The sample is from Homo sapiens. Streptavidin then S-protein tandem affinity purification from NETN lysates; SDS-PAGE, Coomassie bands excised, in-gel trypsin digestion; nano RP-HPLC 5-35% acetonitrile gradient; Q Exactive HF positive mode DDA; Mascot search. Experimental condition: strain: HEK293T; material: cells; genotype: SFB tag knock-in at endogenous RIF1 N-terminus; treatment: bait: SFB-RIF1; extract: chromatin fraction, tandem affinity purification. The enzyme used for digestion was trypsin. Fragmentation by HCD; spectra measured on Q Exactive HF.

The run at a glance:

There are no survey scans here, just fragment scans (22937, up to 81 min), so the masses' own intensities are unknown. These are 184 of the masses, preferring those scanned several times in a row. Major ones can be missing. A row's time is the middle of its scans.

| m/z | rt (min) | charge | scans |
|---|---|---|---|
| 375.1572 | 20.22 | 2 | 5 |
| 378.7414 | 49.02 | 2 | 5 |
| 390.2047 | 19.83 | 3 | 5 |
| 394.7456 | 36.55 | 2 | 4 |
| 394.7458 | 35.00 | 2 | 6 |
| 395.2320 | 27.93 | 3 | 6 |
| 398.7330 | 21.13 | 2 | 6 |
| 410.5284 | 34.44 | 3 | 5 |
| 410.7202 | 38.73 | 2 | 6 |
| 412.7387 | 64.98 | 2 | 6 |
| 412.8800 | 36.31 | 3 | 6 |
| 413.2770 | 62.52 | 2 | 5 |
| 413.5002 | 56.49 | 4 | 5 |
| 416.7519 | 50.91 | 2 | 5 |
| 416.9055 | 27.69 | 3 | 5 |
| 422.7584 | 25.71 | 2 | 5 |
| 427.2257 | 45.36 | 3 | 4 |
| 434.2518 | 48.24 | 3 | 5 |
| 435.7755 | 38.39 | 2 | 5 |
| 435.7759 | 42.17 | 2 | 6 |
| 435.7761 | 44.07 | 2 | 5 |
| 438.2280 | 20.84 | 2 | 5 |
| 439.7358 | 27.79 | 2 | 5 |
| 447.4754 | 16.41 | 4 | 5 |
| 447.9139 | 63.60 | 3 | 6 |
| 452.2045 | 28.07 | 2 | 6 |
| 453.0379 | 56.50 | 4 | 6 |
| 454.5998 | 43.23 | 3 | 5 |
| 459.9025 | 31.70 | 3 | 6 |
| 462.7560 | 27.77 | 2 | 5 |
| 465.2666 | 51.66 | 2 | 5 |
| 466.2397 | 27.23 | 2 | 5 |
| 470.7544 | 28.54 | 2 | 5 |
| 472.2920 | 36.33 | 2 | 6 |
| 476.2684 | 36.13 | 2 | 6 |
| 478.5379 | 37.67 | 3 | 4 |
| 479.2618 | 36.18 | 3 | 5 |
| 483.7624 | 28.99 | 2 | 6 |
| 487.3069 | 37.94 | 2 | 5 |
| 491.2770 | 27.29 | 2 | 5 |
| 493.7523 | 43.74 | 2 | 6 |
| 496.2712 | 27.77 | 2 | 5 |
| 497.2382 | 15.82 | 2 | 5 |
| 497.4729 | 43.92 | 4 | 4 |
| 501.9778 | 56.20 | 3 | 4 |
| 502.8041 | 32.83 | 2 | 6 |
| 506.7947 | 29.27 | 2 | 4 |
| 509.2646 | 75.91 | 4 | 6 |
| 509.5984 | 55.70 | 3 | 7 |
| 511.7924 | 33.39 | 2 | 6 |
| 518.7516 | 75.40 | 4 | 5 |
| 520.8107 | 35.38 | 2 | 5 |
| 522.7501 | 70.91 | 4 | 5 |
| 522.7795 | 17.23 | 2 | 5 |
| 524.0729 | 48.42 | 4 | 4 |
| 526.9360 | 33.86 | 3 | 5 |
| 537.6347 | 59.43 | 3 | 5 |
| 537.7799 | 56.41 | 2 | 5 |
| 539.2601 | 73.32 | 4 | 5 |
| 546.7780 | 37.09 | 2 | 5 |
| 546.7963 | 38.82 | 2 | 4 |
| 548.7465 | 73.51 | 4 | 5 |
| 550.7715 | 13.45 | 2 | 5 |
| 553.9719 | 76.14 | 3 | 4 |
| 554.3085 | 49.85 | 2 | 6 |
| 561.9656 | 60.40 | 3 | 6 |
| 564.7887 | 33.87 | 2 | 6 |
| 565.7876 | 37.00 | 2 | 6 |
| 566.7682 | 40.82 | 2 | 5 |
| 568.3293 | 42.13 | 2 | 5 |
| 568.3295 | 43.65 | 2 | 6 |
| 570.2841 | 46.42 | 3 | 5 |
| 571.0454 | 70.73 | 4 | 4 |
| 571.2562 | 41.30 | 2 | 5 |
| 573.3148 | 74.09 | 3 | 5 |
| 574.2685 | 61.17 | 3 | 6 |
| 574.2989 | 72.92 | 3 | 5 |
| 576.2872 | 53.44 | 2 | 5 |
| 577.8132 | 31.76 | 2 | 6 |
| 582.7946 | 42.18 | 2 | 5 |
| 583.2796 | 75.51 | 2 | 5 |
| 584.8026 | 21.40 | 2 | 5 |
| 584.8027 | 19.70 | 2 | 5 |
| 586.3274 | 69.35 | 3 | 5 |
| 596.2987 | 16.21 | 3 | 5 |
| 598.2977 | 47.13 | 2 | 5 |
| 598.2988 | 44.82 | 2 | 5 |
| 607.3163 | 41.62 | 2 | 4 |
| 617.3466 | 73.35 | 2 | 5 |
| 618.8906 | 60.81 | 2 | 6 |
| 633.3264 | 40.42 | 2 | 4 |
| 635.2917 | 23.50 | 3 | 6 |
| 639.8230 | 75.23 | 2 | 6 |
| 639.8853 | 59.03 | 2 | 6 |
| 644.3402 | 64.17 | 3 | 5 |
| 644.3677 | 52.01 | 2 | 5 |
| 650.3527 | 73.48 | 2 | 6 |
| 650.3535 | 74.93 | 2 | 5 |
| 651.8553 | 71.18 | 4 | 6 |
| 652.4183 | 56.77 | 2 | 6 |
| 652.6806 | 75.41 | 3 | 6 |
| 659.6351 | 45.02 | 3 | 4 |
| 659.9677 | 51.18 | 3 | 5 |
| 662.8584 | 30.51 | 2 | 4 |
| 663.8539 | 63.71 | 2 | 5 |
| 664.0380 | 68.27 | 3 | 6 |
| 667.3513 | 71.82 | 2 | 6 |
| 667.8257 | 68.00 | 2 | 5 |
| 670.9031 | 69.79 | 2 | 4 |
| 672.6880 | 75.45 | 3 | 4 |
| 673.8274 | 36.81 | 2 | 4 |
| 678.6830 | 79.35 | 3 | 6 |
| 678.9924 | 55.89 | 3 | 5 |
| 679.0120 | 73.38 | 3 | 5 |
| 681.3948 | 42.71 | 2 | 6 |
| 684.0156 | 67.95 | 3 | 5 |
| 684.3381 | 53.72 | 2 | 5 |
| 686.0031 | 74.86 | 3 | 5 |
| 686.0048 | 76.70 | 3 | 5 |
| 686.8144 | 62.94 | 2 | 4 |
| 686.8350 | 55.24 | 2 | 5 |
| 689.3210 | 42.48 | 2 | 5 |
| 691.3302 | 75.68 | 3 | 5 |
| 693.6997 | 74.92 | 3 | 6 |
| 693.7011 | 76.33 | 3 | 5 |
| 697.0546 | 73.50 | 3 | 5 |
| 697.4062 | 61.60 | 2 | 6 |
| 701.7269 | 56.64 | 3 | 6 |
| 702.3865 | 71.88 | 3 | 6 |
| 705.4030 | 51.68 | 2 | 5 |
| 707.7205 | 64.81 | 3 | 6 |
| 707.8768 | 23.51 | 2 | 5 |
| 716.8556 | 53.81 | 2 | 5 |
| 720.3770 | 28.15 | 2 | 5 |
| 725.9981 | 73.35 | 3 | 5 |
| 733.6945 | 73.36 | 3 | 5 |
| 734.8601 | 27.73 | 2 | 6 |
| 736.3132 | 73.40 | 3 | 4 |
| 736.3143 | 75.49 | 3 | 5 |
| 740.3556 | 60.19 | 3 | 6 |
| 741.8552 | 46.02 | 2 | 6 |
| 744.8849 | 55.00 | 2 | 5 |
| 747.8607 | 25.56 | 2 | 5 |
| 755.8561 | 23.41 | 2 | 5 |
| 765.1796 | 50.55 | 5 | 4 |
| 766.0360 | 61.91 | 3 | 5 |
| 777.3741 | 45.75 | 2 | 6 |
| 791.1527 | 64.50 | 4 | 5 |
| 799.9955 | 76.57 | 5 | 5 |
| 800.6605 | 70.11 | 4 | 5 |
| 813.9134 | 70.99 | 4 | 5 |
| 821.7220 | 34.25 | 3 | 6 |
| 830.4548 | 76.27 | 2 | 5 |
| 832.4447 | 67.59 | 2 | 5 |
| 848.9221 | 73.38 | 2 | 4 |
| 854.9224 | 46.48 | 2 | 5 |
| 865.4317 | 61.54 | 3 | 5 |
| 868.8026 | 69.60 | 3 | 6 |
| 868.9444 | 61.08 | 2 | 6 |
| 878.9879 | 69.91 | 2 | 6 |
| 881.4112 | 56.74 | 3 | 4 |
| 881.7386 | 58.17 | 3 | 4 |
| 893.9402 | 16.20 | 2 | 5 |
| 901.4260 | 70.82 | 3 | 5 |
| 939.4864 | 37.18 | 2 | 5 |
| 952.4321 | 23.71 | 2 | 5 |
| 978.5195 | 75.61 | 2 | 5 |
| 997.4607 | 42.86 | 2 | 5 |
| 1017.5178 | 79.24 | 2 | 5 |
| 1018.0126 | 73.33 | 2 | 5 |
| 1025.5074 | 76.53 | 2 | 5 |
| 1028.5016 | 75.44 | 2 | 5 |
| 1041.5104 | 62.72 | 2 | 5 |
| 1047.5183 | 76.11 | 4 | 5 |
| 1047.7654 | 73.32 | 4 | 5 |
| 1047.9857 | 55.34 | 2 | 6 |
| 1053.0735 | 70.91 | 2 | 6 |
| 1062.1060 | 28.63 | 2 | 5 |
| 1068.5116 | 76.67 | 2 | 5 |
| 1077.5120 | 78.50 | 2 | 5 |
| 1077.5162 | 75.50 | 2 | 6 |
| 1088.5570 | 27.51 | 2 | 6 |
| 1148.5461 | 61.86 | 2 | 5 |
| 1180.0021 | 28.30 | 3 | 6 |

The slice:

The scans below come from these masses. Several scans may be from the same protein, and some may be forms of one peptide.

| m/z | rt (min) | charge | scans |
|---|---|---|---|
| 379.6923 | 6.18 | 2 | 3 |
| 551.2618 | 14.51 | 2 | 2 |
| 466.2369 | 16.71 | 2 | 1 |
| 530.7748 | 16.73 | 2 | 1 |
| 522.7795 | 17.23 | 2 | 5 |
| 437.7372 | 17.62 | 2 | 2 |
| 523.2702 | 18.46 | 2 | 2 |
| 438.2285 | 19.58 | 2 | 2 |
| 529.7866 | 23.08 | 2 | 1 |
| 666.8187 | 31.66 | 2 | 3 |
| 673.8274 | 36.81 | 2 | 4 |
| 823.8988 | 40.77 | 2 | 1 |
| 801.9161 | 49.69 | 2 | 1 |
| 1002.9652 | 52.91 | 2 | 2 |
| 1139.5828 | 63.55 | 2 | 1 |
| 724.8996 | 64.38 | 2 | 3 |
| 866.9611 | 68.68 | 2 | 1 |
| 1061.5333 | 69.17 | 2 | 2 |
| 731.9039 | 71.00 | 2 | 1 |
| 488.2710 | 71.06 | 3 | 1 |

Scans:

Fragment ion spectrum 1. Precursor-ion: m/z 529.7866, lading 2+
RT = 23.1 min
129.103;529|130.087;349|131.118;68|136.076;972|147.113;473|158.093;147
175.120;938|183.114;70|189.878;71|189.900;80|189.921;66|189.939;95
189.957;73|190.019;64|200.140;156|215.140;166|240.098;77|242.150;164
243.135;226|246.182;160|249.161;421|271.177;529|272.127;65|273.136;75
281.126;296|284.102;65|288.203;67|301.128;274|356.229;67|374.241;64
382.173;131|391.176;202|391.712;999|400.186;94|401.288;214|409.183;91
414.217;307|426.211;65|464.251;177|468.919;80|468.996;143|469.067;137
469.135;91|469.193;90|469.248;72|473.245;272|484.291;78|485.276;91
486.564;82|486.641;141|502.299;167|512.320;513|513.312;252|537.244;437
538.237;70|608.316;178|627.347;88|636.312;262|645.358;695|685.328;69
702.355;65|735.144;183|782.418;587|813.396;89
Peak assignments: {"y1 +K": 147.113, "y2 +V": 246.182, "y3 +Q": 374.241, "y4 +Q": 502.299, "y5 +E(me)": 645.358, "y6 +H": 782.418, "y6++": 391.712, "y7++ +Y": 473.245, "b3 +IYH": 414.217, "b5 +E(me)Q": 685.328, "b6 +Q": 813.396, "y1-H2O": 129.103, "y1-NH3": 130.087, "y3-H2O": 356.229, "y4-H2O": 484.291, "y4-NH3": 485.276, "y5-H2O": 627.347, "a2": 249.161, "internal E(me)Q": 272.127, "internal YH-CO": 273.136, "internal HE(me)": 281.126, "internal YH": 301.128, "internal E(me)QQ-H2O": 382.173, "internal HE(me)Q-H2O": 391.176, "internal E(me)QQ": 400.186, "internal HE(me)Q": 409.183, "internal HE(me)QQ": 537.244, "Y immonium": 136.076}
Proposed sequence: IYHE(me)QQVK
Certainty: probable, 90%
From: Telomere-associated protein RIF1 (RIF1, Q5UIP0)

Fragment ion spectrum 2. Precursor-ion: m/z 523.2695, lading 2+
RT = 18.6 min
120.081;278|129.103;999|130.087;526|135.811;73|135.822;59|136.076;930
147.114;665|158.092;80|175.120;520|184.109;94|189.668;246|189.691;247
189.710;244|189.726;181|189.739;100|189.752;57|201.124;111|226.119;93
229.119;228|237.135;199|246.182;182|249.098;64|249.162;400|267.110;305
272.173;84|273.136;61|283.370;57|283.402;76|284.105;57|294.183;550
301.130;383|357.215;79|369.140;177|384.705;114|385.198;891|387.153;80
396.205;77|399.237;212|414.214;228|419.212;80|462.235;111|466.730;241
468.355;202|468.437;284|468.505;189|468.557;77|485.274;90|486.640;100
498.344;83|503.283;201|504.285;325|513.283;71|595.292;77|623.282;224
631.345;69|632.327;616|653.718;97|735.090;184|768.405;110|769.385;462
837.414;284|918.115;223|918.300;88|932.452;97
Relative to scan 1, the neutral mass is about 13.03 Da lighter. The peaks in common include that scan's b3, y1 and y2. Shifted by that mass, divided by the ion's charge: that scan's y5 to 632.327, y6 to 769.385, y6++ to 385.198, y7++ to 466.730.
Peak assignments: {"y1 +K": 147.114, "y2 +V": 246.182, "y4 +Q(deam)Q": 503.283, "y5 +E": 632.327, "y6 +H": 769.385, "y6++": 385.198, "y7 +Y": 932.452, "y7++": 466.730, "b3 +IYH": 414.214, "y1-H2O": 129.103, "y1-NH3": 130.087, "y3-NH3": 357.215, "y4-H2O": 485.274, "b3-H2O": 396.205, "a2": 249.162, "internal EQ(deam)Q-H2O": 369.140, "internal EQ(deam)Q": 387.153, "Y immonium": 136.076}
Proposed sequence: IYHEQ(deam)QVK
Certainty: uncertain, 55%
Not ruled out: IYHEQQ(deam)VK [uncertain, 40%]
The doubt is over which residue is modified.
From: Telomere-associated protein RIF1 (RIF1, Q5UIP0)

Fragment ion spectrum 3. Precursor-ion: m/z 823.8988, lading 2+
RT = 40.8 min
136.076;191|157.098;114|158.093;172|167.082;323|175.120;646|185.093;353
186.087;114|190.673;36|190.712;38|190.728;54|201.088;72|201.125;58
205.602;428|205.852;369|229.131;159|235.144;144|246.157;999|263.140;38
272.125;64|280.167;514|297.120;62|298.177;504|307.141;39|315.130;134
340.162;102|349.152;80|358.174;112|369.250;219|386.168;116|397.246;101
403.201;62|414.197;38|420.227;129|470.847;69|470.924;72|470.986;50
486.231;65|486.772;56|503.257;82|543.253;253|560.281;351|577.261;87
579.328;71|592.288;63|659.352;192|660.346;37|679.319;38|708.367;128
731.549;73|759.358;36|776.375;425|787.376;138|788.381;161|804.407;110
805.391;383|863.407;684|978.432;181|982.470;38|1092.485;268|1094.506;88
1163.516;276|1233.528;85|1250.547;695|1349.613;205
Peak assignments: {"y1 +R": 175.120, "y5": 592.288, "y6 +S": 679.319, "y7 +P": 776.375, "y8 +S": 863.407, "y9 +D": 978.432, "y10 +N": 1092.485, "y11 +A": 1163.516, "y12 +S": 1250.547, "y13 +V": 1349.613, "b2 +PS": 185.093, "b3 +L": 298.177, "b4 +V": 397.246, "y1-NH3": 158.093, "y12-NH3": 1233.528, "b2-H2O": 167.082, "b3-H2O": 280.167, "b12-H2O": 1094.506, "a2": 157.098, "a4": 369.250, "internal AN": 186.087, "internal SL": 201.125, "internal SPS": 272.125}
Proposed sequence: PSLVSANDSPSGMQTR
Certainty: secure, 99%
From: Telomere-associated protein RIF1 (RIF1, Q5UIP0)

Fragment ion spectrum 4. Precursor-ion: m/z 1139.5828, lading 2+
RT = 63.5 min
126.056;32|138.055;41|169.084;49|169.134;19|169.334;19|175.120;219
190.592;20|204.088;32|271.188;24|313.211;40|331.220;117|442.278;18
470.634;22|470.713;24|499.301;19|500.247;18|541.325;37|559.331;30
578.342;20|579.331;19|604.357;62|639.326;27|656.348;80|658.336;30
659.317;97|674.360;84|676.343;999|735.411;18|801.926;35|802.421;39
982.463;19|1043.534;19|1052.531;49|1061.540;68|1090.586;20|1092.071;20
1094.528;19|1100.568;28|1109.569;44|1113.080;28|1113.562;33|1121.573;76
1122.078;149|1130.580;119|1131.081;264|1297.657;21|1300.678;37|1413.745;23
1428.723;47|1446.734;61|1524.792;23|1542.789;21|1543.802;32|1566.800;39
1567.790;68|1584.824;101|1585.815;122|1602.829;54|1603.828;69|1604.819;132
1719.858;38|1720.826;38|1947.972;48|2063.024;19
Peak assignments: {"y1 +R": 175.120, "y2 +R": 331.220, "y4 +ID": 559.331, "y5 +D": 674.360, "y14": 1602.829, "y14++": 801.926, "y19++": 1061.540, "b6": 676.343, "b15": 1604.819, "b16 +D": 1719.858, "b18 +ID": 1947.972, "b19++ +R": 1052.531, "y2-H2O": 313.211, "y4-H2O": 541.325, "y5-H2O": 656.348, "y14-H2O": 1584.824, "y14-NH3": 1585.815, "b6-H2O": 658.336, "b6-NH3": 659.317, "b19-H2O++": 1043.534, "prec-H2O++": 1130.580, "prec-NH3++": 1131.081, "internal DIDR": 500.247, "y14++ iso1": 802.421, "y14 iso1": 1603.828}
Proposed sequence: RVSFADPIYQAGLADDIDRR
Certainty: probable, 90%
From: Telomere-associated protein RIF1 (RIF1, Q5UIP0)

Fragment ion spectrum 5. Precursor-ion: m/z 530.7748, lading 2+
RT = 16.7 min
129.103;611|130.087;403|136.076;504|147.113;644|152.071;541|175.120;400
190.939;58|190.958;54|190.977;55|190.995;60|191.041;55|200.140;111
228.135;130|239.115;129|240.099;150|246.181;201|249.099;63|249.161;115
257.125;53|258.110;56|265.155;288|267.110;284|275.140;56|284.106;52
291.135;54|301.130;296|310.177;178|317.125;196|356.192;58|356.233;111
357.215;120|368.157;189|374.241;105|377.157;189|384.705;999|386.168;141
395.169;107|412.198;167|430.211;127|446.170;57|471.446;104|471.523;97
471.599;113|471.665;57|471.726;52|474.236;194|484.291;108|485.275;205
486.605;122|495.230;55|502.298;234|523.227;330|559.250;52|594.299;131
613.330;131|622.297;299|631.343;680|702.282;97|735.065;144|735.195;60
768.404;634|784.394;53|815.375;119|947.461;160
Peak assignments: no assignments
Proposed sequence: not identified

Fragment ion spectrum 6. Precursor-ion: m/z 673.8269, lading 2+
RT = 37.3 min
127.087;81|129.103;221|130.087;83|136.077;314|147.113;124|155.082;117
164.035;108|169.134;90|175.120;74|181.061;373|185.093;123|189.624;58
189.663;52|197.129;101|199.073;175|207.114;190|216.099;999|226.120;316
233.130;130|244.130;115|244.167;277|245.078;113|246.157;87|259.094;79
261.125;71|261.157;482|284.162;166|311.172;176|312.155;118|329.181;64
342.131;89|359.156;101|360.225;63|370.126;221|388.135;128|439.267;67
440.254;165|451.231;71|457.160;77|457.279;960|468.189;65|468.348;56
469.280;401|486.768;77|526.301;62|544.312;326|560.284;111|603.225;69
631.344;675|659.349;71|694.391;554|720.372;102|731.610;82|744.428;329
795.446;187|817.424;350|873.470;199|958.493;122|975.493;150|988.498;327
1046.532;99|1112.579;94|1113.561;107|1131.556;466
Peak assignments: {"y1 +K": 147.113, "y2 +N": 261.157, "y3 +V": 360.225, "y4 +P": 457.279, "y5 +S": 544.312, "y6 +S": 631.344, "y7 +I": 744.428, "y8 +E": 873.470, "y9 +D": 988.498, "y10 +E(me)": 1131.556, "b2 +SQ": 216.099, "b3 +E(me)": 359.156, "b5 +DE": 603.225, "y1-H2O": 129.103, "y1-NH3": 130.087, "y2-NH3": 244.130, "y4-H2O": 439.267, "y4-NH3": 440.254, "y5-H2O": 526.301, "b2-NH3": 199.073, "b3-NH3": 342.131, "b4-NH3": 457.160, "internal PV-CO": 169.134, "internal SP": 185.093, "internal PV": 197.129, "internal DE": 245.078, "internal E(me)D": 259.094, "internal SPV": 284.162, "internal PVN": 311.172, "internal E(me)DE-H2O": 370.126, "internal E(me)DE": 388.135}
Proposed sequence: SQE(me)DEISSPVNK
Certainty: probable, 90%
From: Telomere-associated protein RIF1 (RIF1, Q5UIP0)

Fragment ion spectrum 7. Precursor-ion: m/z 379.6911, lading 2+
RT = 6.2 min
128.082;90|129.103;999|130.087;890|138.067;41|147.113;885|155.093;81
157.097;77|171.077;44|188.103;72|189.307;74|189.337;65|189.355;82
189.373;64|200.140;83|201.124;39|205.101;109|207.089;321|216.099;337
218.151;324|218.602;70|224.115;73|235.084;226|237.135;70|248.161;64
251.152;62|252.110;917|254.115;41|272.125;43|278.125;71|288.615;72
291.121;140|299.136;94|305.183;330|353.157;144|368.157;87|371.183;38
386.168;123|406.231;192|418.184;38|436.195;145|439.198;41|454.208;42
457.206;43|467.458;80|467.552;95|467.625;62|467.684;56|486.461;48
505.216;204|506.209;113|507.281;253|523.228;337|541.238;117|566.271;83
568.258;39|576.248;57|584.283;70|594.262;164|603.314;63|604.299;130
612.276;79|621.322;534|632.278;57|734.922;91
Peak assignments: {"y1 +K": 147.113, "y2 +A": 218.151, "y3 +S": 305.183, "y4 +T": 406.231, "y5 +T": 507.281, "y6 +N": 621.322, "b2 +HN": 252.110, "b3 +T": 353.157, "b4 +T": 454.208, "b5 +S": 541.238, "b6 +A": 612.276, "y1-H2O": 129.103, "y1-NH3": 130.087, "y2-H2O": 200.140, "y2-NH3": 201.124, "y6-H2O": 603.314, "y6-NH3": 604.299, "b2-NH3": 235.084, "b4-H2O": 436.195, "b4-H2O++": 218.602, "b5-H2O": 523.228, "b6-H2O": 594.262, "a2": 224.115, "a6": 584.283, "prec-NH3++": 371.183, "internal NT-CO": 188.103, "internal NT": 216.099}
Proposed sequence: HNTTSAK
Certainty: probable, 90%
From: Telomere-associated protein RIF1 (RIF1, Q5UIP0)

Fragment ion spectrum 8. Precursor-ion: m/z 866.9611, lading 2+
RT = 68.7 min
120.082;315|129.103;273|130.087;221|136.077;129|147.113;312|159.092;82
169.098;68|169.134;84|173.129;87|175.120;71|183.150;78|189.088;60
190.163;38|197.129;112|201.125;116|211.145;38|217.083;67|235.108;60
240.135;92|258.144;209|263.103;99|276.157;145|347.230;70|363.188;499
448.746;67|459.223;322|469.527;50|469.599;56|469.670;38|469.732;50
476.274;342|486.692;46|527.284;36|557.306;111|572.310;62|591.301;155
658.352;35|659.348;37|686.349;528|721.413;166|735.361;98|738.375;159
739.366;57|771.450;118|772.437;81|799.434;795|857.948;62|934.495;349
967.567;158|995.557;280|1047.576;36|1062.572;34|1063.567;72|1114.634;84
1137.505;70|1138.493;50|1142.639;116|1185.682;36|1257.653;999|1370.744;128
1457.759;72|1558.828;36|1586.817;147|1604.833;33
Peak assignments: {"y1 +K": 147.113, "y2 +E": 276.157, "y3 +S": 363.188, "y4 +I": 476.274, "y5 +D": 591.301, "y6 +F": 738.375, "y8 +PV": 934.495, "y9 +I": 1047.576, "b5": 557.306, "b6 +E": 686.349, "b7 +I": 799.434, "b8++ +P": 448.746, "b9 +V": 995.557, "b11 +FD": 1257.653, "b12 +I": 1370.744, "b13 +S": 1457.759, "b14 +E": 1586.817, "y1-H2O": 129.103, "y1-NH3": 130.087, "y2-H2O": 258.144, "a6": 658.352, "a9": 967.567, "a14": 1558.828, "internal PV-CO": 169.134, "internal IS-CO": 173.129, "internal IP-CO": 183.150, "internal SE-CO": 189.088, "internal PV": 197.129, "internal IS": 201.125, "internal IP": 211.145, "internal SE": 217.083, "internal FD-CO": 235.108, "internal FD": 263.103, "internal PVFD": 459.223, "internal PVFDI": 572.310, "F immonium": 120.082}
Proposed sequence: TRGLEEIPVFDISEK
Certainty: secure, 99%
From: Telomere-associated protein RIF1 (RIF1, Q5UIP0)

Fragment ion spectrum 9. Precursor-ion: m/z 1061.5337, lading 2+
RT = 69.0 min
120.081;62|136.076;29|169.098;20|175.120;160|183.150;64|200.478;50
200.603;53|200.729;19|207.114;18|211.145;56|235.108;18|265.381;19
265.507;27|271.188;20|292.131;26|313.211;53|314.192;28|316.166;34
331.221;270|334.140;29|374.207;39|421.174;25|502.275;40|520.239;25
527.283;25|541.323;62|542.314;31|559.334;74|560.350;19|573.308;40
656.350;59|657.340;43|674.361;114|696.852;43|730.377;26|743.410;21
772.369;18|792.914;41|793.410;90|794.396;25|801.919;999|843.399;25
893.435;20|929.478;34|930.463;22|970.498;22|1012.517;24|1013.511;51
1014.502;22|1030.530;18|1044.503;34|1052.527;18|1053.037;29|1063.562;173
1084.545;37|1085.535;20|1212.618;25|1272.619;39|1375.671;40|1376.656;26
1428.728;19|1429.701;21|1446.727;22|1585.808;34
Compared with scan 4, this peptide measures about 156.10 Da lighter. Shared peaks include that scan's y1, y2, y4, y5 and y14++. Shifted by that mass: that scan's b6 to 520.239 (b5 here).
Peak assignments: {"y1 +R": 175.120, "y2 +R": 331.221, "y4 +ID": 559.334, "y5 +D": 674.361, "y9": 1030.530, "y12++ +YQA": 696.852, "y14++ +PI": 801.919, "b5": 520.239, "b7 +PI": 730.377, "b8 +Y": 893.435, "y2-H2O": 313.211, "y2-NH3": 314.192, "y4-H2O": 541.323, "y5-H2O": 656.350, "y5-NH3": 657.340, "y7-NH3": 843.399, "y9-H2O": 1012.517, "y9-NH3": 1013.511, "y10-NH3": 1084.545, "y12-NH3": 1375.671, "y14-NH3": 1585.808, "y14-H2O++": 792.914, "y14-NH3++": 793.410, "b2-H2O": 169.098, "b3-H2O": 316.166, "prec-H2O++": 1052.527, "internal PI-CO": 183.150, "internal SF-CO": 207.114, "internal PI": 211.145, "internal SF": 235.108, "internal YQ": 292.131, "internal FAD": 334.140, "internal PIY": 374.207, "internal SFAD": 421.174, "internal PIYQA": 573.308, "F immonium": 120.081, "Y immonium": 136.076, "prec-H2O++ iso1": 1053.037}
Proposed sequence: VSFADPIYQAGLADDIDRR
Certainty: probable, 90%
From: Telomere-associated protein RIF1 (RIF1, Q5UIP0)

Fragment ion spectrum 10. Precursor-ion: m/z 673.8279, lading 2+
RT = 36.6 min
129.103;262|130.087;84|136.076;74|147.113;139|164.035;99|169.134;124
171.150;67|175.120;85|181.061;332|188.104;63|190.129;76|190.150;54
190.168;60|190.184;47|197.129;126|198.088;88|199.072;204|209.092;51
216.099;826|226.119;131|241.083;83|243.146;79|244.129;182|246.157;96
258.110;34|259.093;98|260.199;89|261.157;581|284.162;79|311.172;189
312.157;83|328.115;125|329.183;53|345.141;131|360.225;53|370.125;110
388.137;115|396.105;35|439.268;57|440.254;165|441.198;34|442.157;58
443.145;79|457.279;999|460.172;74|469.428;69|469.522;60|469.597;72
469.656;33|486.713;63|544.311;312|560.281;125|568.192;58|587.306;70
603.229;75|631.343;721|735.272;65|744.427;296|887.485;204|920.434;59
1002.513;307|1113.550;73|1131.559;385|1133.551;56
Same precursor as scan 6. A modification may sit on another residue here, which would move the fragments between the two sites. Recurring here: that scan's y1, y2, y3, y4, y5, y6, y7 and y10.
Peak assignments: {"y1 +K": 147.113, "y2 +N": 261.157, "y3 +V": 360.225, "y4 +P": 457.279, "y5 +S": 544.311, "y6 +S": 631.343, "y7 +I": 744.427, "y8 +E(me)": 887.485, "y9 +D": 1002.513, "y10 +E": 1131.559, "b2 +SQ": 216.099, "b3 +E": 345.141, "b4 +D": 460.172, "b5 +E(me)": 603.229, "y1-H2O": 129.103, "y1-NH3": 130.087, "y2-H2O": 243.146, "y2-NH3": 244.129, "y4-H2O": 439.268, "y4-NH3": 440.254, "y10-H2O": 1113.550, "b2-H2O": 198.088, "b2-NH3": 199.072, "b3-NH3": 328.115, "b4-H2O": 442.157, "b4-NH3": 443.145, "a2": 188.104, "internal PV-CO": 169.134, "internal PV": 197.129, "internal DE(me)-H2O": 241.083, "internal QE": 258.110, "internal DE(me)": 259.093, "internal SPV": 284.162, "internal PVN": 311.172, "internal EDE(me)-H2O": 370.125, "internal EDE(me)": 388.137}
Proposed sequence: SQEDE(me)ISSPVNK
Certainty: probable, 90%
From: Telomere-associated protein RIF1 (RIF1, Q5UIP0)

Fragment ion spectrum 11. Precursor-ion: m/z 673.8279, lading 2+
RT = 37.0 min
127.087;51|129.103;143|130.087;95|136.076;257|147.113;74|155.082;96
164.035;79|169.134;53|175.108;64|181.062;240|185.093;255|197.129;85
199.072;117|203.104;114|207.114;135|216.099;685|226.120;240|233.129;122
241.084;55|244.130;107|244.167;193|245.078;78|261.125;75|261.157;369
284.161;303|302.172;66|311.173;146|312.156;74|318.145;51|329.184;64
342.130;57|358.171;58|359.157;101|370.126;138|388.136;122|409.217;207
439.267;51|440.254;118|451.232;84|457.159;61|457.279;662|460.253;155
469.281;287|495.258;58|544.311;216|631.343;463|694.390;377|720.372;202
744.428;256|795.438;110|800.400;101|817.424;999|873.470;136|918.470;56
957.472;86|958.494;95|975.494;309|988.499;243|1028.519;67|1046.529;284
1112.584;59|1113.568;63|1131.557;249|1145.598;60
The same precursor as scan 10 and at about the same time. A modification may sit on another residue here, which would move the fragments between the two sites. Shared peaks include scan 10's b2, y1, y2, y4, y5, y6, y7 and y10.
Peak assignments: {"y1 +K": 147.113, "y2 +N": 261.157, "y4 +PV": 457.279, "y5 +S": 544.311, "y6 +S": 631.343, "y7 +I": 744.428, "y8 +E": 873.470, "y9 +D": 988.499, "y10 +E(me)": 1131.557, "b2 +SQ": 216.099, "b3 +E(me)": 359.157, "y1-H2O": 129.103, "y1-NH3": 130.087, "y2-NH3": 244.130, "y4-H2O": 439.267, "y4-NH3": 440.254, "b2-NH3": 199.072, "b3-NH3": 342.130, "b4-NH3": 457.159, "internal SPV": 284.161, "internal PVN": 311.173, "internal E(me)DE-H2O": 370.126, "internal E(me)DE": 388.136}
Proposed sequence: SQE(me)DEISSPVNK
Certainty: probable, 90%
From: Telomere-associated protein RIF1 (RIF1, Q5UIP0)

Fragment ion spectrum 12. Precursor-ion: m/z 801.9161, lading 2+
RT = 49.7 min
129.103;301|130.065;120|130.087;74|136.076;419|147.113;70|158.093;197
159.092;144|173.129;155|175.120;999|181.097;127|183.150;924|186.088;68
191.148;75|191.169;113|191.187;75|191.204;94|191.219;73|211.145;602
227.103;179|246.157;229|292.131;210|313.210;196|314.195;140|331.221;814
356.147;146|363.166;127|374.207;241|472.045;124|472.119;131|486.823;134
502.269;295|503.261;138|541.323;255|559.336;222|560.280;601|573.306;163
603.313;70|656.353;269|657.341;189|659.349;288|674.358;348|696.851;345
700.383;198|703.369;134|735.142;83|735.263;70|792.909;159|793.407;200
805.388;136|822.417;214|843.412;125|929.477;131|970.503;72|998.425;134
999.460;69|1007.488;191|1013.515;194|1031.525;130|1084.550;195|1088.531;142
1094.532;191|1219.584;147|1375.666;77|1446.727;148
Against scan 9, the neutral mass is about 519.24 Da lighter. Shared peaks include scan 9's y1, y2, y4, y5 and y12++. Shifted by that mass: that scan's b7 to 211.145 (b2 here), b8 to 374.207 (b3 here).
Peak assignments: {"y1 +R": 175.120, "y2 +R": 331.221, "y4 +ID": 559.336, "y5 +D": 674.358, "y12++": 696.851, "b2 +PI": 211.145, "b3 +Y": 374.207, "b4 +Q": 502.269, "b5 +A": 573.306, "b9": 929.477, "y1-NH3": 158.093, "y2-H2O": 313.210, "y2-NH3": 314.195, "y4-H2O": 541.323, "y5-H2O": 656.353, "y5-NH3": 657.341, "y9-NH3": 1013.515, "y10-NH3": 1084.550, "y12-NH3": 1375.666, "a2": 183.150, "prec-H2O++": 792.909, "prec-NH3++": 793.407, "internal YQ": 292.131, "internal YQA": 363.166, "Y immonium": 136.076}
Proposed sequence: PIYQAGLADDIDRR
Certainty: secure, 99%
From: Telomere-associated protein RIF1 (RIF1, Q5UIP0)

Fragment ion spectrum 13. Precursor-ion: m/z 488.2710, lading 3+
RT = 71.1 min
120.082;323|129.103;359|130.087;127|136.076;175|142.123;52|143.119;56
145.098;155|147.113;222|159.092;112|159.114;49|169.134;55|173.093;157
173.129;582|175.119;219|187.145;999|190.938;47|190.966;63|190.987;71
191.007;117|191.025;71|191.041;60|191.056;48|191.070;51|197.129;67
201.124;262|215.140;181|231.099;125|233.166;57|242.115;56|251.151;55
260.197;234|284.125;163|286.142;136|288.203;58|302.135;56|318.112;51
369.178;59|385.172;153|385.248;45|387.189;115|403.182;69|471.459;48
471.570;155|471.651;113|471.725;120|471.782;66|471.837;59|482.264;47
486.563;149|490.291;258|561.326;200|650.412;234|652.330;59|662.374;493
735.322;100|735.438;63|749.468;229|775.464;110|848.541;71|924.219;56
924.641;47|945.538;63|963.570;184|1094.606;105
Peak assignments: {"y1 +K": 147.113, "y2 +I": 260.197, "y4 +SE(me)": 490.291, "y5 +A": 561.326, "y6 +T": 662.374, "y7 +L": 775.464, "b2 +TI": 215.140, "b4 +GD": 387.189, "y1-H2O": 129.103, "y1-NH3": 130.087, "y3-H2O": 385.248, "y9-H2O": 945.538, "b2-H2O": 197.129, "b4-H2O": 369.178, "a2": 187.145, "internal ASE(me)-H2O": 284.125, "internal IGD": 286.142, "internal ASE(me)": 302.135, "internal TASE(me)": 403.182}
Proposed sequence: TIGDLSTLTASE(me)IK
Certainty: probable, 90%
From: Telomere-associated protein RIF1 (RIF1, Q5UIP0)

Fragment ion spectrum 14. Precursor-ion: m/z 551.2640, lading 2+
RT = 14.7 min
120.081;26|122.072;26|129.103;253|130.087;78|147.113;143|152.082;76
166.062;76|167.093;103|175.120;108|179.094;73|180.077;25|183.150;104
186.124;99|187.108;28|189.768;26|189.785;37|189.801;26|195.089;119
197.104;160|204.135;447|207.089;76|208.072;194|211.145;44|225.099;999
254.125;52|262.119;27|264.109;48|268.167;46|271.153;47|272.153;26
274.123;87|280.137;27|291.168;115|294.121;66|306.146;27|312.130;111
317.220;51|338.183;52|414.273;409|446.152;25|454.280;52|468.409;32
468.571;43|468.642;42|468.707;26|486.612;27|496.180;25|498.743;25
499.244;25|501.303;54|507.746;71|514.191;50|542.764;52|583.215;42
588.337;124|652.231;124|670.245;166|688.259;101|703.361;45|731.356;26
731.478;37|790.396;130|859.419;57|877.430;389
Peak assignments: {"y1 +K": 147.113, "y2 +G": 204.135, "y3 +I": 317.220, "y4 +P": 414.273, "y5 +S": 501.303, "y6 +S": 588.337, "y7 +N(deam)": 703.361, "y8 +S": 790.396, "y9 +S": 877.430, "y10++ +H": 507.746, "b2 +SH": 225.099, "b3 +S": 312.130, "b5 +SN(deam)": 514.191, "b7 +SS": 688.259, "y1-H2O": 129.103, "y1-NH3": 130.087, "y2-H2O": 186.124, "y2-NH3": 187.108, "y9-H2O": 859.419, "y10-H2O++": 498.743, "b2-H2O": 207.089, "b3-H2O": 294.121, "b5-H2O": 496.180, "b6-H2O": 583.215, "b7-H2O": 670.245, "a2": 197.104, "internal PI-CO": 183.150, "internal PI": 211.145, "internal PIG": 268.167, "y10-H2O++ iso1": 499.244}
Proposed sequence: SHSSN(deam)SSPIGK
Certainty: secure, 99%
From: Telomere-associated protein RIF1 (RIF1, Q5UIP0)

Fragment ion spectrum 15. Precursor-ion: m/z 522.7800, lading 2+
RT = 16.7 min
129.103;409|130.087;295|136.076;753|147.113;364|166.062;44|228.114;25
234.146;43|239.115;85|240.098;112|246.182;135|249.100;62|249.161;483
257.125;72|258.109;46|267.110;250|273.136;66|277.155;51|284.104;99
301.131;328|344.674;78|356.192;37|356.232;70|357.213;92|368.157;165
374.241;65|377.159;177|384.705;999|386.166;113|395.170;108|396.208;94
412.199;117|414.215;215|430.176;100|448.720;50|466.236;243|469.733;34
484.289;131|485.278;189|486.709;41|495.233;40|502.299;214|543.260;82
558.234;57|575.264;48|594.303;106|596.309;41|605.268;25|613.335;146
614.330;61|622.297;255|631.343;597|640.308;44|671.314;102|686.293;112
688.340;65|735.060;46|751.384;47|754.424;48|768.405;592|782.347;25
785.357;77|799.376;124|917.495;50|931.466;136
Against scan 1, the neutral mass is about 14.01 Da lighter. Shared peaks include scan 1's b3, y1, y2, y3 and y4. Moved by the same mass, divided by the ion's charge: scan 1's b5 to 671.314, b6 to 799.376, y5 to 631.343, y6 to 768.405, y6++ to 384.705.
Peak assignments: {"y1 +K": 147.113, "y2 +V": 246.182, "y3 +Q": 374.241, "y4 +Q": 502.299, "y5 +E": 631.343, "y6 +H": 768.405, "y6++": 384.705, "y7 +Y": 931.466, "y7++": 466.236, "b2 +IY": 277.155, "b3 +H": 414.215, "b4 +E": 543.260, "b5 +Q": 671.314, "b6 +Q": 799.376, "y1-H2O": 129.103, "y1-NH3": 130.087, "y3-H2O": 356.232, "y3-NH3": 357.213, "y4-H2O": 484.289, "y4-NH3": 485.278, "y5-H2O": 613.335, "b3-H2O": 396.208, "b6-NH3": 782.347, "a2": 249.161, "internal HE-CO": 239.115, "internal EQ-H2O": 240.098, "internal HE-H2O": 249.100, "internal QQ": 257.125, "internal EQ": 258.109, "internal HE": 267.110, "internal YH-CO": 273.136, "internal YH": 301.131, "internal QQV": 356.192, "internal EQQ-H2O": 368.157, "internal HEQ-H2O": 377.159, "internal EQQ": 386.166, "internal HEQ": 395.170, "internal YHE": 430.176, "internal YHEQ": 558.234, "Y immonium": 136.076}
Proposed sequence: IYHEQQVK
Certainty: secure, 99%
From: Telomere-associated protein RIF1 (RIF1, Q5UIP0)

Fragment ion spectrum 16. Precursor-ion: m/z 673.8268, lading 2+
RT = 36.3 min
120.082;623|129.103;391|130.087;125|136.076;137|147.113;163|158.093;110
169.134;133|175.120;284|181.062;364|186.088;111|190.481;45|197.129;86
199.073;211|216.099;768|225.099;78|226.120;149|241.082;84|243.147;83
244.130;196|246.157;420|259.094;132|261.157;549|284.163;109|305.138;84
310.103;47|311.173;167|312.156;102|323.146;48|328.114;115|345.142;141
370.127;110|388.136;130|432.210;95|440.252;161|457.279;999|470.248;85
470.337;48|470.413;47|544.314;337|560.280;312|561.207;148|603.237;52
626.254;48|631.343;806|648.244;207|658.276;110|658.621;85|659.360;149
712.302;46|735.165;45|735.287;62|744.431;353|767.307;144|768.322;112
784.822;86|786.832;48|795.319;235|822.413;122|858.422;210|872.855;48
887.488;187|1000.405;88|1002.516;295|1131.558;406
The same precursor as scan 6. A modification may sit on another residue here, which would move the fragments between the two sites. Recurring here: scan 6's b2, y1, y2, y4, y5, y6, y7 and y10.
Peak assignments: {"y1 +K": 147.113, "y2 +N": 261.157, "y4 +PV": 457.279, "y5 +S": 544.314, "y6 +S": 631.343, "y7 +I": 744.431, "y8 +E(me)": 887.488, "y9 +D": 1002.516, "y10 +E": 1131.558, "b2 +SQ": 216.099, "b3 +E": 345.142, "y1-H2O": 129.103, "y1-NH3": 130.087, "y2-H2O": 243.147, "y2-NH3": 244.130, "y4-NH3": 440.252, "b2-NH3": 199.073, "b3-NH3": 328.114, "internal PV-CO": 169.134, "internal PV": 197.129, "internal DE(me)-H2O": 241.082, "internal DE(me)": 259.094, "internal SPV": 284.163, "internal PVN": 311.173, "internal EDE(me)-H2O": 370.127, "internal EDE(me)": 388.136}
Proposed sequence: SQEDE(me)ISSPVNK
Certainty: probable, 90%
From: Telomere-associated protein RIF1 (RIF1, Q5UIP0)

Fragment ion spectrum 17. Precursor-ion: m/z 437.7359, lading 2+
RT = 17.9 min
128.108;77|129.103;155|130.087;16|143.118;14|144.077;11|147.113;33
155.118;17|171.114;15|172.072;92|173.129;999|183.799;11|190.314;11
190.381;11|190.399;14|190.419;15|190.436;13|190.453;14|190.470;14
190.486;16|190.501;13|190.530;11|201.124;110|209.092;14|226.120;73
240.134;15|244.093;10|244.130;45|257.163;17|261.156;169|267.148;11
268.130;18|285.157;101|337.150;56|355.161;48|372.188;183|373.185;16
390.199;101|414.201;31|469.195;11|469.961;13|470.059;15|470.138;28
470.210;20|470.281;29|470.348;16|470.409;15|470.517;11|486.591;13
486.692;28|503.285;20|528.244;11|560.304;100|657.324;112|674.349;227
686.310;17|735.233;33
Peak assignments: {"y1 +K": 147.113, "y2 +N": 261.156, "y3 +E": 390.199, "y4 +I": 503.285, "y5 +G": 560.304, "y6 +N": 674.349, "b2 +TV": 201.124, "b4 +NG": 372.188, "y1-H2O": 129.103, "y1-NH3": 130.087, "y2-NH3": 244.130, "y6-NH3": 657.324, "b4-NH3": 355.161, "a2": 173.129, "internal GI-CO": 143.118, "internal NG-CO": 144.077, "internal GI": 171.114, "internal NG": 172.072, "internal EN": 244.093, "internal NGI": 285.157, "internal NGIE": 414.201}
Proposed sequence: TVNGIENK
Certainty: secure, 99%
From: Telomere-associated protein RIF1 (RIF1, Q5UIP0)

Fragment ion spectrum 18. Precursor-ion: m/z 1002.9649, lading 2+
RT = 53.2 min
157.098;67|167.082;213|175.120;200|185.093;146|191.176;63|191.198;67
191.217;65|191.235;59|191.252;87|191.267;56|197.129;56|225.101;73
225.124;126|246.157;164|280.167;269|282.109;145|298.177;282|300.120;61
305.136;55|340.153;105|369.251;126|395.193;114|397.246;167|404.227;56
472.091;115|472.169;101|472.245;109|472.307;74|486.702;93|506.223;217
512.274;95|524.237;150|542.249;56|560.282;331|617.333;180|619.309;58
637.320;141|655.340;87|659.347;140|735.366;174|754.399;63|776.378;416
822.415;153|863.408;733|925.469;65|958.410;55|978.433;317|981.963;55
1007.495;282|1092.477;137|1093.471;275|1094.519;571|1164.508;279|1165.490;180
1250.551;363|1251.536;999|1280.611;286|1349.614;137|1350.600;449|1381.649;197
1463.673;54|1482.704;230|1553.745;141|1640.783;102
Relative to scan 3, this peptide measures about 358.13 Da heavier. Recurring here: scan 3's y1, y7, y8 and y9.
Peak assignments: {"y1 +R": 175.120, "y3 +QT": 404.227, "y7": 776.378, "y8 +S": 863.408, "y9 +D": 978.433, "y10 +N(deam)": 1093.471, "y11 +A": 1164.508, "y12 +S": 1251.536, "y13 +V": 1350.600, "y14 +L": 1463.673, "b5": 542.249, "b6 +L": 655.340, "b7 +V": 754.399, "b2-H2O": 225.124, "b3-H2O": 340.153, "b5-H2O": 524.237, "b6-H2O": 637.320, "internal PSL-H2O": 280.167, "internal DPS-H2O": 282.109, "internal PSL": 298.177, "internal DPS": 300.120, "internal PSLV": 397.246}
Proposed sequence: ELDPSLVSAN(deam)DSPSGMQTR
Certainty: probable, 95%
From: Telomere-associated protein RIF1 (RIF1, Q5UIP0)

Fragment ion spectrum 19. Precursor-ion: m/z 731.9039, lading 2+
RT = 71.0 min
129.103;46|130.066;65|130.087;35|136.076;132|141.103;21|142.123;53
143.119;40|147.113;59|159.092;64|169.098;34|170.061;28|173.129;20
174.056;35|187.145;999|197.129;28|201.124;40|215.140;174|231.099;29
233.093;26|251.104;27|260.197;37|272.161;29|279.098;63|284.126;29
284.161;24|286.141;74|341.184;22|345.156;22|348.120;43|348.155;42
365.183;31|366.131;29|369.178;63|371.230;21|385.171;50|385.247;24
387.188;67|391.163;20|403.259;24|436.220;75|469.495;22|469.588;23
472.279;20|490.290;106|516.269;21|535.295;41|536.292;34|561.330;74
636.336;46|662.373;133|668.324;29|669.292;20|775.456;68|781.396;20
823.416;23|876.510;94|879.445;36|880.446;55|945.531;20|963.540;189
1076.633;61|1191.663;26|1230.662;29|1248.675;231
Same neutral mass as scan 13, at another charge and at about the same time. Recurring here: scan 13's b2, b4, y1, y2, y4, y5, y6 and y7.
Peak assignments: {"y1 +K": 147.113, "y2 +I": 260.197, "y3 +E(me)": 403.259, "y4 +S": 490.290, "y5 +A": 561.330, "y6 +T": 662.373, "y7 +L": 775.456, "y8 +T": 876.510, "y9 +S": 963.540, "y10 +L": 1076.633, "y11 +D": 1191.663, "y12 +G": 1248.675, "b2 +TI": 215.140, "b3 +G": 272.161, "b4 +D": 387.188, "y1-H2O": 129.103, "y1-NH3": 130.087, "y3-H2O": 385.247, "y4-H2O": 472.279, "y9-H2O": 945.531, "y12-H2O": 1230.662, "b2-H2O": 197.129, "b4-H2O": 369.178, "a2": 187.145, "internal LS-CO": 173.129, "internal LS": 201.124, "internal SE(me)": 231.099, "internal IGD": 286.141}
Proposed sequence: TIGDLSTLTASE(me)IK
Certainty: probable, 90%
From: Telomere-associated protein RIF1 (RIF1, Q5UIP0)

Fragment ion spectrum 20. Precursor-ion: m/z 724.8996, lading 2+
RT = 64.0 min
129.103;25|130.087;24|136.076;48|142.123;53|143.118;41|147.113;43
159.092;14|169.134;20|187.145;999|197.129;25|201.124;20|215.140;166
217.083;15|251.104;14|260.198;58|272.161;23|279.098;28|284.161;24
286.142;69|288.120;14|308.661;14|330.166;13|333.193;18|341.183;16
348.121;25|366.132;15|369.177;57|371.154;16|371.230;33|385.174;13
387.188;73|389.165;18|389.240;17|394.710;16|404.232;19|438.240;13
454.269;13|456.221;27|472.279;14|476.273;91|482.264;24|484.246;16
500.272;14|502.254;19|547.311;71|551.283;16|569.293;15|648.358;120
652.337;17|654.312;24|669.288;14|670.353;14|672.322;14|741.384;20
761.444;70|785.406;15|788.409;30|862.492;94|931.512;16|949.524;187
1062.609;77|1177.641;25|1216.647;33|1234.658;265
Against scan 13, the neutral mass is about 14.01 Da lighter. The peaks in common include that scan's b2, b4, y1 and y2. Shifted by that mass: that scan's y4 to 476.273, y5 to 547.311, y6 to 648.358, y7 to 761.444.
Peak assignments: {"y1 +K": 147.113, "y2 +I": 260.198, "y3 +E": 389.240, "y4 +S": 476.273, "y5 +A": 547.311, "y6 +T": 648.358, "y7 +L": 761.444, "y8 +T": 862.492, "y9 +S": 949.524, "y10 +L": 1062.609, "y11 +D": 1177.641, "y12 +G": 1234.658, "b2 +TI": 215.140, "b3 +G": 272.161, "b4 +D": 387.188, "b5 +L": 500.272, "y1-H2O": 129.103, "y1-NH3": 130.087, "y3-H2O": 371.230, "y9-H2O": 931.512, "y12-H2O": 1216.647, "b2-H2O": 197.129, "b4-H2O": 369.177, "b5-H2O": 482.264, "b6-H2O": 569.293, "a2": 187.145, "a5": 472.279, "internal LS": 201.124, "internal SE": 217.083, "internal IGD": 286.142, "internal ASE": 288.120, "internal SEI": 330.166, "internal TASE": 389.165}
Proposed sequence: TIGDLSTLTASEIK
Certainty: secure, 99%
From: Telomere-associated protein RIF1 (RIF1, Q5UIP0)

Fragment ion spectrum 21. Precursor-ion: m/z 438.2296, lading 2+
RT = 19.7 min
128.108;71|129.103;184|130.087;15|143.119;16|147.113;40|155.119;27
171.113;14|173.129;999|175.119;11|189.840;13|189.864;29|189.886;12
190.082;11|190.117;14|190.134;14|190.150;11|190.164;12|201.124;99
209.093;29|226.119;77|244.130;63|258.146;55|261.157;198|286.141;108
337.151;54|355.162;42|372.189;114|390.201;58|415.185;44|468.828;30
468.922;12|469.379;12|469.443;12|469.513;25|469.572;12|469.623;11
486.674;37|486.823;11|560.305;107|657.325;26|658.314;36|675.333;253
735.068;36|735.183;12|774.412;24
Against scan 17, the neutral mass is about 0.99 Da heavier. The peaks in common include that scan's b2, y1, y2, y3 and y5. Moved by the same mass: that scan's y6 to 675.333.
Peak assignments: {"y1 +K": 147.113, "y2 +N": 261.157, "y3 +E": 390.201, "y5 +GI": 560.305, "y6 +N(deam)": 675.333, "b2 +TV": 201.124, "y1-H2O": 129.103, "y1-NH3": 130.087, "y2-NH3": 244.130, "y3-H2O": 372.189, "y6-H2O": 657.325, "b4-H2O": 355.162, "a2": 173.129, "internal GI-CO": 143.119, "internal GI": 171.113, "internal N(deam)GI": 286.141, "internal N(deam)GIE": 415.185}
Proposed sequence: TVN(deam)GIENK
Certainty: secure, 99%
From: Telomere-associated protein RIF1 (RIF1, Q5UIP0)

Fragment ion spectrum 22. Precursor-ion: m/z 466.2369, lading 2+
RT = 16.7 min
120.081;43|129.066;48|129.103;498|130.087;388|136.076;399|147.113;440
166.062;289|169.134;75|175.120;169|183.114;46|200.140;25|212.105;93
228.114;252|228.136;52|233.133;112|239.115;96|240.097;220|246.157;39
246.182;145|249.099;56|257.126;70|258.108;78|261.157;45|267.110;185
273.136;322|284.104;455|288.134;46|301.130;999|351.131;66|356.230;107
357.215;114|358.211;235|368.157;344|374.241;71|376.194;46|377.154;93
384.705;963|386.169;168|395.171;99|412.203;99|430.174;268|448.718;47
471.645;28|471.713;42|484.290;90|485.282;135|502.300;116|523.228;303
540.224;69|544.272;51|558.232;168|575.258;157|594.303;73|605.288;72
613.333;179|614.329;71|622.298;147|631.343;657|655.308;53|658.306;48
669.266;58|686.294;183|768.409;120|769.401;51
Relative to scan 15, this peptide measures about 113.09 Da lighter. Recurring here: that scan's y1, y2, y3, y4, y5, y6 and y6++. Shifted by that mass: scan 15's b3 to 301.130 (b2 here), b4 to 430.174 (b3 here), b5 to 558.232 (b4 here), b6 to 686.294 (b5 here).
Peak assignments: {"y1 +K": 147.113, "y2 +V": 246.182, "y3 +Q": 374.241, "y4 +Q": 502.300, "y5 +E": 631.343, "y6 +H": 768.409, "y6++": 384.705, "b2 +YH": 301.130, "b3 +E": 430.174, "b4 +Q": 558.232, "b5 +Q": 686.294, "y1-H2O": 129.103, "y1-NH3": 130.087, "y3-H2O": 356.230, "y3-NH3": 357.215, "y4-H2O": 484.290, "y5-H2O": 613.333, "y6-NH3++": 376.194, "b4-H2O": 540.224, "b5-NH3": 669.266, "a2": 273.136, "internal QV-CO": 200.140, "internal QV": 228.136, "internal HE-CO": 239.115, "internal EQ-H2O": 240.097, "internal HE-H2O": 249.099, "internal QQ": 257.126, "internal EQ": 258.108, "internal HE": 267.110, "internal EQQ-H2O": 368.157, "internal EQQ": 386.169, "internal HEQ": 395.171, "internal HEQQ": 523.228, "Y immonium": 136.076}
Proposed sequence: YHEQQVK
Certainty: secure, 99%
From: Telomere-associated protein RIF1 (RIF1, Q5UIP0)

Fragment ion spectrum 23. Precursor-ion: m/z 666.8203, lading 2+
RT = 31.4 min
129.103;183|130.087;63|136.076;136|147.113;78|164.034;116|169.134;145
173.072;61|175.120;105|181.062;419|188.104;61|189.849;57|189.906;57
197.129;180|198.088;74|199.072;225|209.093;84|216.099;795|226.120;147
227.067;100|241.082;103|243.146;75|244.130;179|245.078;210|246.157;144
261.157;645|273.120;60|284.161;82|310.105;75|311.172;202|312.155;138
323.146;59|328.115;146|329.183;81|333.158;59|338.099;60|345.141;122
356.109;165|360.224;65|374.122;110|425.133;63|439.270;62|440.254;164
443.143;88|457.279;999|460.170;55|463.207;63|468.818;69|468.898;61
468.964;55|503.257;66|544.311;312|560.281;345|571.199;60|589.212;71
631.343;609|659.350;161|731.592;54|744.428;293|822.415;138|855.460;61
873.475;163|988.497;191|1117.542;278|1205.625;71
Compared with scan 16, the neutral mass is about 14.01 Da lighter. The peaks in common include scan 16's b2, b3, y1, y2, y4, y5, y6 and y7. Shifted by that mass: that scan's y8 to 873.475, y9 to 988.497, y10 to 1117.542.
Peak assignments: {"y1 +K": 147.113, "y2 +N": 261.157, "y3 +V": 360.224, "y4 +P": 457.279, "y5 +S": 544.311, "y6 +S": 631.343, "y7 +I": 744.428, "y8 +E": 873.475, "y9 +D": 988.497, "y10 +E": 1117.542, "b2 +SQ": 216.099, "b3 +E": 345.141, "b4 +D": 460.170, "b5 +E": 589.212, "y1-H2O": 129.103, "y1-NH3": 130.087, "y2-H2O": 243.146, "y2-NH3": 244.130, "y4-H2O": 439.270, "y4-NH3": 440.254, "y8-H2O": 855.460, "b2-H2O": 198.088, "b2-NH3": 199.072, "b3-NH3": 328.115, "b4-NH3": 443.143, "b5-H2O": 571.199, "a2": 188.104, "internal PV-CO": 169.134, "internal PV": 197.129, "internal ED-H2O": 227.067, "internal ED": 245.078, "internal SPV": 284.161, "internal PVN": 311.172, "internal EDE-H2O": 356.109, "internal EDE": 374.122}
Proposed sequence: SQEDEISSPVNK
Certainty: secure, 99%
From: Telomere-associated protein RIF1 (RIF1, Q5UIP0)

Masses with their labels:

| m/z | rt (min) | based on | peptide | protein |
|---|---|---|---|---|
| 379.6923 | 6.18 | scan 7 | HNTTSAK | RIF1 |
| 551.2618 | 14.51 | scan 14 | SHSSN(deam)SSPIGK | RIF1 |
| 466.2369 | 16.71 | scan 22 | YHEQQVK | RIF1 |
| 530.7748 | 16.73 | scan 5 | not assigned | - |
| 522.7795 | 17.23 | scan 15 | IYHEQQVK | RIF1 |
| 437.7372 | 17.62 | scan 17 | TVNGIENK | RIF1 |
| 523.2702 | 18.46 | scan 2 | IYHEQ(deam)QVK (site uncertain) | RIF1 |
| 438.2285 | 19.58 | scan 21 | TVN(deam)GIENK | RIF1 |
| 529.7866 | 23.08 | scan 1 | IYHE(me)QQVK | RIF1 |
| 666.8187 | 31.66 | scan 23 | SQEDEISSPVNK | RIF1 |
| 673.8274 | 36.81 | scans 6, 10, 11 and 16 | SQE(me)DEISSPVNK | RIF1 |
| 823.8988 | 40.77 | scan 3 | PSLVSANDSPSGMQTR | RIF1 |
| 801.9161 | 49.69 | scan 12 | PIYQAGLADDIDRR | RIF1 |
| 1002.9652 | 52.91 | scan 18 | ELDPSLVSAN(deam)DSPSGMQTR | RIF1 |
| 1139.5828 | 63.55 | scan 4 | RVSFADPIYQAGLADDIDRR | RIF1 |
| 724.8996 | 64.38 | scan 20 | TIGDLSTLTASEIK | RIF1 |
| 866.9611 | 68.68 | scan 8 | TRGLEEIPVFDISEK | RIF1 |
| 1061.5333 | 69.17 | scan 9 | VSFADPIYQAGLADDIDRR | RIF1 |
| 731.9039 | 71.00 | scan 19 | TIGDLSTLTASE(me)IK | RIF1 |
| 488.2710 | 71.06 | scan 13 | TIGDLSTLTASE(me)IK | RIF1 |

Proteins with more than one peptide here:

- Scans 1, 2, 3, 4, 6, 7, 8, 9, 10, 11, 12, 13, 14, 15, 16, 17, 18, 19, 20, 21, 22 and 23: 13 peptides of Telomere-associated protein RIF1 (RIF1, Q5UIP0). These scans cover residues 2150-2168, 2189-2200, 2203-2222, 2228-2238, 2250-2256, 2329-2342 and 2360-2390 of its 2472 residues.